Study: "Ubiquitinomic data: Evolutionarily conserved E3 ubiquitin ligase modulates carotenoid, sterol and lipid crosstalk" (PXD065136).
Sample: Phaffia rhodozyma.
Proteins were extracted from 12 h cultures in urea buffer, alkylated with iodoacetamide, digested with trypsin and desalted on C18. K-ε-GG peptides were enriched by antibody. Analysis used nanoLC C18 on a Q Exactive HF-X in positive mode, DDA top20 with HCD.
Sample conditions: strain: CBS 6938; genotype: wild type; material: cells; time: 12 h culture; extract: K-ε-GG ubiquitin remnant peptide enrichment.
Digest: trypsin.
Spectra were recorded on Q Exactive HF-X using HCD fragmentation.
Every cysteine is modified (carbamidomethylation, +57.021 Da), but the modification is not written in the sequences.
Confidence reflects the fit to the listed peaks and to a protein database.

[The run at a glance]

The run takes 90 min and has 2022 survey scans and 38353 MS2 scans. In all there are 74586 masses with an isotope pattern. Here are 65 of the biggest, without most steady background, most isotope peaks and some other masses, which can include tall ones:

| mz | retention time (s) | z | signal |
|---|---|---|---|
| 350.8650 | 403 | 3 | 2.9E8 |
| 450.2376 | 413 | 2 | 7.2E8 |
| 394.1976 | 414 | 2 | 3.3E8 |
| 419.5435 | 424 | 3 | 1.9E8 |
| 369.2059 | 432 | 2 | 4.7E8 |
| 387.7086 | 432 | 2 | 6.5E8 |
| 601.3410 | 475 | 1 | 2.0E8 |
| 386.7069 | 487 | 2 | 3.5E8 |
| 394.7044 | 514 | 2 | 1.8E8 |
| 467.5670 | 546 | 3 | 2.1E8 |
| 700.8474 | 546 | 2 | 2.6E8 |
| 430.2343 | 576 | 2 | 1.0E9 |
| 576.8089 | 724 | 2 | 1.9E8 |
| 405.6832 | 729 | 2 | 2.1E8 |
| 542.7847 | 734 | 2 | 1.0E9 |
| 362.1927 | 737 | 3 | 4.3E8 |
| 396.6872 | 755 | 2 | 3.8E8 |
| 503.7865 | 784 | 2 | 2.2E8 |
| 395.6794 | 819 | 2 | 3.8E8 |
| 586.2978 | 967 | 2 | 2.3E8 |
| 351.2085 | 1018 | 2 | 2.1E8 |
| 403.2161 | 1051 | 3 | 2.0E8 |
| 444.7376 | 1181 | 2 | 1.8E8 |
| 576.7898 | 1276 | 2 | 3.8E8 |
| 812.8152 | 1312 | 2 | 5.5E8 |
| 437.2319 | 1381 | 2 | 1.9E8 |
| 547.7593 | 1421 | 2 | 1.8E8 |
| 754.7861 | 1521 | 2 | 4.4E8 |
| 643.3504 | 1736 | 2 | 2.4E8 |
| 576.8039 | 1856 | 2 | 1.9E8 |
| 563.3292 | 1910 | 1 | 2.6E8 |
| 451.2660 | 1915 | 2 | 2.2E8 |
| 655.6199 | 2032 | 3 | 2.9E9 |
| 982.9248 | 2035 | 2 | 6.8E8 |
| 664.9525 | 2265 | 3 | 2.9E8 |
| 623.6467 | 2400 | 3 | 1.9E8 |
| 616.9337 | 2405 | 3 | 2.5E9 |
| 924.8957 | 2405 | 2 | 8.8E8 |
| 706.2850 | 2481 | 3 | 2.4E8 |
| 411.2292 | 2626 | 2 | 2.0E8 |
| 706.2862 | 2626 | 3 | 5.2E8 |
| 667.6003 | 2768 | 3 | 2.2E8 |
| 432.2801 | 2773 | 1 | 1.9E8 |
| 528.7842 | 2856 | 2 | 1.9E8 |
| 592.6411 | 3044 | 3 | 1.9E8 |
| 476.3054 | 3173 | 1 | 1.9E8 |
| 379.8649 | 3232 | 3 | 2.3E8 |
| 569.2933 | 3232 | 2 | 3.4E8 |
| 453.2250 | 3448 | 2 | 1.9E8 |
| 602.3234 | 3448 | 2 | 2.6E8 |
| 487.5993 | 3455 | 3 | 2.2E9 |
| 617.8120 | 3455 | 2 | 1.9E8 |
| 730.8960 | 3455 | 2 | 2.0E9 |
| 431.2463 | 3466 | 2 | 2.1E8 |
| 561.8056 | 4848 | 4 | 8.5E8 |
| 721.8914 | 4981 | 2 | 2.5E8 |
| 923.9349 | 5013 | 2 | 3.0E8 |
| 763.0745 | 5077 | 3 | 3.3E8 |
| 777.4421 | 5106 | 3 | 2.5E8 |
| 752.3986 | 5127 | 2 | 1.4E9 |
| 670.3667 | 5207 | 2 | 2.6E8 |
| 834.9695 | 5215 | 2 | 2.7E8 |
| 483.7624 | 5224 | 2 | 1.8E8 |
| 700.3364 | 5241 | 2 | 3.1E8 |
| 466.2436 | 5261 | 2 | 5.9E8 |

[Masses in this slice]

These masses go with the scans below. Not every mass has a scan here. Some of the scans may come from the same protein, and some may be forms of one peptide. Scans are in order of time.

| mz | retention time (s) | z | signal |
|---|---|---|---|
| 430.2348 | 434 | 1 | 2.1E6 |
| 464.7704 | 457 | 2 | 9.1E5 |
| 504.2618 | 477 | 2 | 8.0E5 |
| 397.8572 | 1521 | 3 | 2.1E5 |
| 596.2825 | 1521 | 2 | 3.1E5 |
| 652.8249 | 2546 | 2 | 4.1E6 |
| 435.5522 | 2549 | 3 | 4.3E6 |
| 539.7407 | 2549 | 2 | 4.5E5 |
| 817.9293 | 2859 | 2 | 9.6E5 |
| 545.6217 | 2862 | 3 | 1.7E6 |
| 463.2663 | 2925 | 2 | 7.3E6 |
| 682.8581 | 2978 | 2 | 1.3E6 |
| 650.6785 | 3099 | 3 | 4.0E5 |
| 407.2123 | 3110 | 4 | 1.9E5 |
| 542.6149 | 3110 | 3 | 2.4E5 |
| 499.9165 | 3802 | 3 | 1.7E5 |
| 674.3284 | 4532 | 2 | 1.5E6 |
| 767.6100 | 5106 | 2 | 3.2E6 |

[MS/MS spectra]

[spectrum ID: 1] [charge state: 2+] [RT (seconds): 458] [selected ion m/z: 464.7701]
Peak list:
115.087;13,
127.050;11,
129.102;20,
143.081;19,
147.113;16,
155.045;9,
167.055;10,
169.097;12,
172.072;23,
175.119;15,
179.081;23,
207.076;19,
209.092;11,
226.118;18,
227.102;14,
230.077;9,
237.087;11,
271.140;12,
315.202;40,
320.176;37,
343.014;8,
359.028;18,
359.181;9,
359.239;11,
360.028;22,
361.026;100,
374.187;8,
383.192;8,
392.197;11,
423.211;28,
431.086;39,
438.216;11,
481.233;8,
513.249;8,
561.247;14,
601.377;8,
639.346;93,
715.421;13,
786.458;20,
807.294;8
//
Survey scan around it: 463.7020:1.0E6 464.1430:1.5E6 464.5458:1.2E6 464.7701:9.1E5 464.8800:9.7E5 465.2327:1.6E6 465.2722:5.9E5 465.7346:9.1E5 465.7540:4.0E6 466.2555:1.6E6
Candidates, best first:
1. AAANK[GG]AIR 0.90
Source protein: 40S ribosomal protein S6 (A0A0F7SYU1, Phaffia rhodozyma)
Identified fragments: {"175.119": "y1", "359.239": "y3", "601.377": "y4", "715.421": "y5", "786.458": "y6", "143.081": "b2", "115.087": "a2"}

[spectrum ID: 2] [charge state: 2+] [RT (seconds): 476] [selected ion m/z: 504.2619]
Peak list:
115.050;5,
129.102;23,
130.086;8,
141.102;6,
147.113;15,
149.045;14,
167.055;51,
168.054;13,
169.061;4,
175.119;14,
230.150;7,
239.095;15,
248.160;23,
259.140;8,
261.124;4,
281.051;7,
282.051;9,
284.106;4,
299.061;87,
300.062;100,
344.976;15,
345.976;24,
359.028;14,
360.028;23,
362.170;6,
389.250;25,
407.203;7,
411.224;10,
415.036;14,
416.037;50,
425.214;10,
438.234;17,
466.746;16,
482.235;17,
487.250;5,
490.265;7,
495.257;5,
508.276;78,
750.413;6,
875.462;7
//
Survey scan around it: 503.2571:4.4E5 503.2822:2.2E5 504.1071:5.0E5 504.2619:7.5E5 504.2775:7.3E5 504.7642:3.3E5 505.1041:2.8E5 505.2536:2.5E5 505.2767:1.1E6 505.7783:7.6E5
Candidates, best first:
1. EGAK[GG]PYTK 0.99
Source protein: 40S ribosomal protein S6 (A0A0F7SYU1, Phaffia rhodozyma)
Identified fragments: {"147.113": "y1", "248.160": "y2", "411.224": "y3", "508.276": "y4", "750.413": "y5", "129.102": "y1-H2O", "130.086": "y1-NH3", "230.150": "y2-H2O", "490.265": "y4-H2O", "169.061": "b2-H2O", "482.235": "b4-H2O", "495.257": "parent-H2O++", "362.170": "int PYT"}

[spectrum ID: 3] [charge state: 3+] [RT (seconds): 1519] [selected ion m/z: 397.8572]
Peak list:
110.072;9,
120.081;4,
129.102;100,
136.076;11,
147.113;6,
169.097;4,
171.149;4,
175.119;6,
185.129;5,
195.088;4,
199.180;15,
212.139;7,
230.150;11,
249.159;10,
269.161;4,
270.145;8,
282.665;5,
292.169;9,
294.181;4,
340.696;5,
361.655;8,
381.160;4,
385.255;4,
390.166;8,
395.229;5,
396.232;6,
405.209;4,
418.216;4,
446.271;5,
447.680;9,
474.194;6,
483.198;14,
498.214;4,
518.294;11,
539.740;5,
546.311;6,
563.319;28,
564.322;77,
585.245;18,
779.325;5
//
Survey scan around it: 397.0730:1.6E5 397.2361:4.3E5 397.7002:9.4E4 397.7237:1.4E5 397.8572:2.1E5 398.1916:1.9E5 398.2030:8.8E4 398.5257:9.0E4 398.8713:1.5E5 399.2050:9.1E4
Candidates, best first:
1. LLADGHSCYR 0.99
Source protein: 40S ribosomal protein S6 (A0A0F7SYU1, Phaffia rhodozyma)
Identified fragments: {"175.119": "y1", "498.214": "y3", "585.245": "y4", "361.655": "y5++", "779.325": "y6", "390.166": "y6++", "447.680": "y7++", "483.198": "y8++", "539.740": "y9++", "381.160": "y6-H2O++", "474.194": "y8-H2O++", "395.229": "b4-H2O", "199.180": "a2", "110.072": "imm. H", "136.076": "imm. Y"}

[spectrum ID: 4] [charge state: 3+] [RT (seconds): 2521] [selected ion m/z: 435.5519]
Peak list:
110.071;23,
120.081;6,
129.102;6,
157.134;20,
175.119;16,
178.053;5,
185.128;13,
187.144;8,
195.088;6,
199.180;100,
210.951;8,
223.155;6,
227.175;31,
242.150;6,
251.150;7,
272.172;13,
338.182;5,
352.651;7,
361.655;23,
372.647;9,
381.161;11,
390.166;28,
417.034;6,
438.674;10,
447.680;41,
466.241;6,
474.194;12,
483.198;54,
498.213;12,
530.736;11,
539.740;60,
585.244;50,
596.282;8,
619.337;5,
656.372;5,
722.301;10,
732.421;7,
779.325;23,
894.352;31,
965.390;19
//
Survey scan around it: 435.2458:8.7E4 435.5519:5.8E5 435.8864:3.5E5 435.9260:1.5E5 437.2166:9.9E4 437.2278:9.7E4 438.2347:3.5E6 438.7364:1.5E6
Against scan 3, the neutral mass is about 113.08 Da heavier. Recurring here: that scan's y3, y4, y5++, y6, y6++, y7++, y8++ and y9++.
Candidates, best first:
1. LLLADGHSCYR 0.99
Source protein: 40S ribosomal protein S6 (A0A0F7SYU1, Phaffia rhodozyma)
Identified fragments: {"175.119": "y1", "338.182": "y2", "498.213": "y3", "585.244": "y4", "722.301": "y5", "361.655": "y5++", "779.325": "y6", "390.166": "y6++", "894.352": "y7", "447.680": "y7++", "965.390": "y8", "483.198": "y8++", "539.740": "y9++", "596.282": "y10++", "227.175": "b2", "352.651": "y5-H2O++", "381.161": "y6-H2O++", "438.674": "y7-H2O++", "474.194": "y8-H2O++", "530.736": "y9-H2O++", "199.180": "a2", "157.134": "int LA-CO", "185.128": "int LA", "195.088": "int GH", "110.071": "imm. H"}

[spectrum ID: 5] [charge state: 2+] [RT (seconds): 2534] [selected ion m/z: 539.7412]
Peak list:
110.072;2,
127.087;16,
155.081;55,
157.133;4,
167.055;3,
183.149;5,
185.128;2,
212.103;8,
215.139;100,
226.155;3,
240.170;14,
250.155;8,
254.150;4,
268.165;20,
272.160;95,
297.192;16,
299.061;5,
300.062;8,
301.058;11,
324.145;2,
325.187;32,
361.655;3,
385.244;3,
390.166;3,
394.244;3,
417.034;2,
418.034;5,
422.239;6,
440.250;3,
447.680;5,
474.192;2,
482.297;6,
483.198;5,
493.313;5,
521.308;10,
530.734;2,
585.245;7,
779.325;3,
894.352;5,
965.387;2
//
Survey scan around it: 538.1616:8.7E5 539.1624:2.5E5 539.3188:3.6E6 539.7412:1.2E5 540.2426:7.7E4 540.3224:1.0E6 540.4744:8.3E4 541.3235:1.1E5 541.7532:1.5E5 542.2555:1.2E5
Relative to scan 3, this peptide measures about 113.08 Da lighter. Shared peaks include scan 3's y4, y5++, y6, y6++, y7++ and y8++.
Candidates, best first:
1. LADGHSCYR 0.85
Source protein: 40S ribosomal protein S6 (A0A0F7SYU1, Phaffia rhodozyma)
Identified fragments: {"585.245": "y4", "361.655": "y5++", "779.325": "y6", "390.166": "y6++", "894.352": "y7", "447.680": "y7++", "965.387": "y8", "483.198": "y8++", "185.128": "b2", "474.192": "y8-H2O++", "157.133": "a2", "272.160": "a3", "530.734": "parent-H2O++", "110.072": "imm. H"}

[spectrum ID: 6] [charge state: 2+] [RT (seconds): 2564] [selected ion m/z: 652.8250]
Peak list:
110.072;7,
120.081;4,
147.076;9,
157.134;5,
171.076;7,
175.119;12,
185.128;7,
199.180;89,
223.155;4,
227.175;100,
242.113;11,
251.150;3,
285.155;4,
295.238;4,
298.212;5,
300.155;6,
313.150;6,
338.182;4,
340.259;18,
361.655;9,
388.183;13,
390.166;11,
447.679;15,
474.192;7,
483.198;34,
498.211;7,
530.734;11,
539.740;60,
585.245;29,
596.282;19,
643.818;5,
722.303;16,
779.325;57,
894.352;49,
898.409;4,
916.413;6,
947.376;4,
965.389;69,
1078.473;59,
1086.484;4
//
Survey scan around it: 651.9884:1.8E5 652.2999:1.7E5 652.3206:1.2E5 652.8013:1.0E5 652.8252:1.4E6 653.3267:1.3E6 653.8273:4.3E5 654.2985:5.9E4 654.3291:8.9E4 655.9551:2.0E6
The same neutral mass as scan 4, at another charge. The peaks in common include scan 4's y6, y6++, y7, y7++, y8, y8++, y9++ and y10++.
Candidates, best first:
1. LLLADGHSCYR 0.99
Source protein: 40S ribosomal protein S6 (A0A0F7SYU1, Phaffia rhodozyma)
Identified fragments: {"175.119": "y1", "338.182": "y2", "498.211": "y3", "585.245": "y4", "722.303": "y5", "361.655": "y5++", "779.325": "y6", "390.166": "y6++", "894.352": "y7", "447.679": "y7++", "965.389": "y8", "483.198": "y8++", "1078.473": "y9", "539.740": "y9++", "596.282": "y10++", "227.175": "b2", "340.259": "b3", "947.376": "y8-H2O", "474.192": "y8-H2O++", "530.734": "y9-H2O++", "199.180": "a2", "643.818": "parent-H2O++", "157.134": "int LA-CO", "185.128": "int LA", "298.212": "int LLA", "300.155": "int LAD", "110.072": "imm. H"}

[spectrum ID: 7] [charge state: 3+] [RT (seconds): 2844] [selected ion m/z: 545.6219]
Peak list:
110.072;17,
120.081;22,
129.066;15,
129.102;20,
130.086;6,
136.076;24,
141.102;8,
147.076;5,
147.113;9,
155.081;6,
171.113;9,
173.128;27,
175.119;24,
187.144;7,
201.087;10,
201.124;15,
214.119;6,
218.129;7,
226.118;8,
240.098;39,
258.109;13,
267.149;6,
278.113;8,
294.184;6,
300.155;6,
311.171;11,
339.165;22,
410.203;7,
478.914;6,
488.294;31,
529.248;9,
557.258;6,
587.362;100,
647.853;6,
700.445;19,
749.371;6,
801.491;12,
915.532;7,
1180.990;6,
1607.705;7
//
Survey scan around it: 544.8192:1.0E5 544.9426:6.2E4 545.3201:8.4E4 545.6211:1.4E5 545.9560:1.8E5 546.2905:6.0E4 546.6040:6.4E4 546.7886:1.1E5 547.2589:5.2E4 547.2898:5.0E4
Candidates, best first:
1. EQVAEYNTIVAK[GG]R 0.99
Source protein: 40S ribosomal protein S6 (A0A0F7SYU1, Phaffia rhodozyma)
Identified fragments: {"175.119": "y1", "488.294": "y3", "587.362": "y4", "294.184": "y4++", "700.445": "y5", "801.491": "y6", "915.532": "y7", "258.109": "b2", "557.258": "b5", "240.098": "b2-H2O", "339.165": "b3-H2O", "410.203": "b4-H2O", "171.113": "int VA", "201.087": "int AE", "278.113": "int YN", "300.155": "int VAE", "136.076": "imm. Y"}

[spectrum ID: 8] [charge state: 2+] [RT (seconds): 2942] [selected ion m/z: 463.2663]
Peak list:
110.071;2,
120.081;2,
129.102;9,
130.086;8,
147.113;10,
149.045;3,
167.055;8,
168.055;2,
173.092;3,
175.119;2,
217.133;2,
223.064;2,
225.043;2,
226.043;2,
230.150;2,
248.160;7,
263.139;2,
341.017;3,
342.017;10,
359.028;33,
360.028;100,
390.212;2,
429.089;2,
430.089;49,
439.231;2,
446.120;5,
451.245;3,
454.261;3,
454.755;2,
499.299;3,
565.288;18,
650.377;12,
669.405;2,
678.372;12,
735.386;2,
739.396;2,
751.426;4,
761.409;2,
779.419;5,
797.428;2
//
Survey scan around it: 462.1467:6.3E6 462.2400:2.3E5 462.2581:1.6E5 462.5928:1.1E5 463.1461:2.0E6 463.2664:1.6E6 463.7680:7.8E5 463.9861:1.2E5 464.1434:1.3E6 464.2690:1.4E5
Candidates, best first:
1. RFFNLTK 0.99
Source protein: 40S ribosomal protein S6 (A0A0F7SYU1, Phaffia rhodozyma)
Identified fragments: {"147.113": "y1", "248.160": "y2", "451.245": "b3", "565.288": "b4", "678.372": "b5", "779.419": "b6", "390.212": "b6++", "129.102": "y1-H2O", "130.086": "y1-NH3", "230.150": "y2-H2O", "761.409": "b6-H2O", "650.377": "a5", "751.426": "a6", "454.261": "parent-H2O++", "454.755": "parent-NH3++", "120.081": "imm. F"}

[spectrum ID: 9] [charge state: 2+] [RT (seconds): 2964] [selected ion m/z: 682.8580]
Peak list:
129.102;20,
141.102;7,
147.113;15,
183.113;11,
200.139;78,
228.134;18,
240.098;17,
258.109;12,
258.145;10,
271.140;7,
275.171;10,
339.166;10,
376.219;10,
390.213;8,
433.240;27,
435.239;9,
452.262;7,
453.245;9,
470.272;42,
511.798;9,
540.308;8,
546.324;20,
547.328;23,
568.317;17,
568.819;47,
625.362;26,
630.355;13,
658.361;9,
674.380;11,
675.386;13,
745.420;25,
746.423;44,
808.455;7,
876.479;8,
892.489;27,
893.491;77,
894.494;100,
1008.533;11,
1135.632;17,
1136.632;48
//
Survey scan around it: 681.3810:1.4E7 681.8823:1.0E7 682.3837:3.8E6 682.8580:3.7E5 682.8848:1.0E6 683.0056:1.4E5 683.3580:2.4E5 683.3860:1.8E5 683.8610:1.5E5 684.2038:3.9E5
Candidates, best first:
1. EQVAEYNTIVAK 0.90
Source protein: 40S ribosomal protein S6 (A0A0F7SYU1, Phaffia rhodozyma)
Identified fragments: {"147.113": "y1", "808.455": "y7", "1008.533": "y9", "258.109": "b2", "129.102": "y1-H2O", "200.139": "y2-H2O", "240.098": "b2-H2O", "339.166": "b3-H2O"}

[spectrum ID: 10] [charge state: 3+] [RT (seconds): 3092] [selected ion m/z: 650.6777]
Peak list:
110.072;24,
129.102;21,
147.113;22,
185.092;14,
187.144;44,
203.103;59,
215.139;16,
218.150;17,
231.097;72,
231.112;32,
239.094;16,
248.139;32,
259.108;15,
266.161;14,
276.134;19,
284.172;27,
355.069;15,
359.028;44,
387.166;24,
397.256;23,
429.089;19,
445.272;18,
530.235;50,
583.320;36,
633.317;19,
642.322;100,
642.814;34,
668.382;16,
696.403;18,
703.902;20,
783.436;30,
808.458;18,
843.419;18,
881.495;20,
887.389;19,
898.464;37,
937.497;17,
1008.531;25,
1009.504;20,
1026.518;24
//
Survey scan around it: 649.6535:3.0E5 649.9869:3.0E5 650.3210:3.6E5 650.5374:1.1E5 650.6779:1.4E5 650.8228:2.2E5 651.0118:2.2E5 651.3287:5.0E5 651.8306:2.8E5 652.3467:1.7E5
Relative to scan 9, the neutral mass is about 585.31 Da heavier. The peaks in common include scan 9's y1, y7 and y9. Moved by the same mass: that scan's b2 to 843.419 (b7 here).
Candidates, best first:
1. TEVQKEQVAEYNTIVAK 0.90
Source protein: 40S ribosomal protein S6 (A0A0F7SYU1, Phaffia rhodozyma)
Identified fragments: {"147.113": "y1", "218.150": "y2", "808.458": "y7", "937.497": "y8", "1008.531": "y9", "231.097": "b2", "843.419": "b7", "129.102": "y1-H2O", "203.103": "a2"}

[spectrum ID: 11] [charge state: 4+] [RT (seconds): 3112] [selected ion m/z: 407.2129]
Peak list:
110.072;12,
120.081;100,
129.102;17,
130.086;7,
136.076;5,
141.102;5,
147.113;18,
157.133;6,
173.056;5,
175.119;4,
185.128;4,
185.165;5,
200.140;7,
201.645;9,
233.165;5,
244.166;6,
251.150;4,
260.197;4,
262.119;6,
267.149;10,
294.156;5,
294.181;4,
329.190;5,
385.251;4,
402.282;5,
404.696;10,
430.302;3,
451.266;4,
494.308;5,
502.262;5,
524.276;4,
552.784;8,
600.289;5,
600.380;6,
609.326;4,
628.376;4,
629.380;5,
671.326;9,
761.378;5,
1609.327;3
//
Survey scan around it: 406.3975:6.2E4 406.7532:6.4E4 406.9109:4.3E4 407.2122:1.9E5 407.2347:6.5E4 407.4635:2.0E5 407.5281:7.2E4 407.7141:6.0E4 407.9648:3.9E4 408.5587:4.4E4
Candidates, best first:
1. FFNLTK[GG]EDDVRK 0.99
Source protein: 40S ribosomal protein S6 (A0A0F7SYU1, Phaffia rhodozyma)
Identified fragments: {"147.113": "y1", "402.282": "y3", "201.645": "y3++", "761.378": "y6", "502.262": "y7++", "552.784": "y8++", "609.326": "y9++", "129.102": "y1-H2O", "130.086": "y1-NH3", "385.251": "y3-NH3", "267.149": "a2", "262.119": "int FN", "120.081": "imm. F"}

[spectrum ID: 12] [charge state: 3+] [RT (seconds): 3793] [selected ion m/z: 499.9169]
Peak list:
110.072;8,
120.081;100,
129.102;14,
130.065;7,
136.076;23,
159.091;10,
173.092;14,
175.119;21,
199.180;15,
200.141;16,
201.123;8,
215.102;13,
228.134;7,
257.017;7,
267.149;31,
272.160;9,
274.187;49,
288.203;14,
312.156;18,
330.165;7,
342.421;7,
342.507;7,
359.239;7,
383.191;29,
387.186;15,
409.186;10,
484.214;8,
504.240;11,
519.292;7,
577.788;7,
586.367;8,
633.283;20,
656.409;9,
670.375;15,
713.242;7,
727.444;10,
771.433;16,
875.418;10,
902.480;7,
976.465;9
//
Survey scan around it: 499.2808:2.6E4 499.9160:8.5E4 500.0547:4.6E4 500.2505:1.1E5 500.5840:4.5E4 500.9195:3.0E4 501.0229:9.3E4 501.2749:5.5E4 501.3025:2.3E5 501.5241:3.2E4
Candidates, best first:
1. FFNLTK[GG]EDDVR 0.99
Source protein: 40S ribosomal protein S6 (A0A0F7SYU1, Phaffia rhodozyma)
Identified fragments: {"175.119": "y1", "274.187": "y2", "504.240": "y4", "633.283": "y5", "875.418": "y6", "976.465": "y7", "409.186": "b3", "267.149": "a2", "200.141": "int NL-CO", "215.102": "int DV", "228.134": "int NL", "120.081": "imm. F"}
Probable co-eluting peptide: SALASPLAIR (2+), giving b3 272.160, y2 288.203, y3 359.239, y6 656.409, y7 727.444

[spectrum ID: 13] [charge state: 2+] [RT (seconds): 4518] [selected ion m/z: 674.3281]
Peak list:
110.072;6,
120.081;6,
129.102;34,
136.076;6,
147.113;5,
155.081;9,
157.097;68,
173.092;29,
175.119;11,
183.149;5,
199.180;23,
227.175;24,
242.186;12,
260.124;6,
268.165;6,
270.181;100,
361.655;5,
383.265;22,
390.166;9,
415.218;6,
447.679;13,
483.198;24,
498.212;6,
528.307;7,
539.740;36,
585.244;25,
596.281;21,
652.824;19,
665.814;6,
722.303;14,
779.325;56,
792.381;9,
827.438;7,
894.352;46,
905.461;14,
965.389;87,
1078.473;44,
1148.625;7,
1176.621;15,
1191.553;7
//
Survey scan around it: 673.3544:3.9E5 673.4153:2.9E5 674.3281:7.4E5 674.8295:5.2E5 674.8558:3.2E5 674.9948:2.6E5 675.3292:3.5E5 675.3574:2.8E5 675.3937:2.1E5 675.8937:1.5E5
Relative to scan 6, the neutral mass is about 43.01 Da heavier. Shared peaks include scan 6's y6++, y7, y7++, y8, y8++, y9, y9++ and y10++. Moved by the same mass: scan 6's b2 to 270.181, b3 to 383.265.
Candidates, best first:
1. [Carbamyl]-LLLADGHSCYR 0.90
Source protein: 40S ribosomal protein S6 (A0A0F7SYU1, Phaffia rhodozyma)
Identified fragments: {"175.119": "y1", "498.212": "y3", "585.244": "y4", "722.303": "y5", "361.655": "y5++", "779.325": "y6", "390.166": "y6++", "894.352": "y7", "447.679": "y7++", "965.389": "y8", "483.198": "y8++", "1078.473": "y9", "539.740": "y9++", "1191.553": "y10", "596.281": "y10++", "157.097": "b1", "270.181": "b2", "383.265": "b3", "129.102": "a1", "242.186": "a2", "665.814": "parent-NH3++", "199.180": "int LL-CO", "227.175": "int LL", "110.072": "imm. H", "136.076": "imm. Y"}

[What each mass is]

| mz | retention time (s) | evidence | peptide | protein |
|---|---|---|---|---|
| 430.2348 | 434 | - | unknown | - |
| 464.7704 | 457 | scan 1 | AAANK[GG]AIR | 40S ribosomal protein S6 (A0A0F7SYU1) |
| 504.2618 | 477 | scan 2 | EGAK[GG]PYTK | 40S ribosomal protein S6 (A0A0F7SYU1) |
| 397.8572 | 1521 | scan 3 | LLADGHSCYR | 40S ribosomal protein S6 (A0A0F7SYU1) |
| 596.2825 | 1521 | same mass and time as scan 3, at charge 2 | LLADGHSCYR | 40S ribosomal protein S6 (A0A0F7SYU1) |
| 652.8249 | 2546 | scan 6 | LLLADGHSCYR | 40S ribosomal protein S6 (A0A0F7SYU1) |
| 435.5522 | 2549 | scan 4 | LLLADGHSCYR | 40S ribosomal protein S6 (A0A0F7SYU1) |
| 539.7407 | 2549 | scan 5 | LADGHSCYR | 40S ribosomal protein S6 (A0A0F7SYU1) |
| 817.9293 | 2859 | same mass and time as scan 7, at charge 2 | EQVAEYNTIVAK[GG]R | 40S ribosomal protein S6 (A0A0F7SYU1) |
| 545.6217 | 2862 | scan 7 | EQVAEYNTIVAK[GG]R | 40S ribosomal protein S6 (A0A0F7SYU1) |
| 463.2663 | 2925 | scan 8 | RFFNLTK | 40S ribosomal protein S6 (A0A0F7SYU1) |
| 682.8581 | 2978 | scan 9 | EQVAEYNTIVAK | 40S ribosomal protein S6 (A0A0F7SYU1) |
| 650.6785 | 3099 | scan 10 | TEVQKEQVAEYNTIVAK | 40S ribosomal protein S6 (A0A0F7SYU1) |
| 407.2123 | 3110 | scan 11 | FFNLTK[GG]EDDVRK | 40S ribosomal protein S6 (A0A0F7SYU1) |
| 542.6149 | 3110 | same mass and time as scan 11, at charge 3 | FFNLTK[GG]EDDVRK | 40S ribosomal protein S6 (A0A0F7SYU1) |
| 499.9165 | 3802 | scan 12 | FFNLTK[GG]EDDVR | 40S ribosomal protein S6 (A0A0F7SYU1) |
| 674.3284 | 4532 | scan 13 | [Carbamyl]-LLLADGHSCYR | 40S ribosomal protein S6 (A0A0F7SYU1) |
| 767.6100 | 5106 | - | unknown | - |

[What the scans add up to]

- Scans 1, 2, 3, 4, 5, 6, 7, 8, 9, 10, 11, 12 and 13: 11 peptides of 40S ribosomal protein S6 (A0A0F7SYU1, Phaffia rhodozyma). These scans cover residues 75-85, 143-155, 167-174, 201-218 and 223-230 of its 243 residues.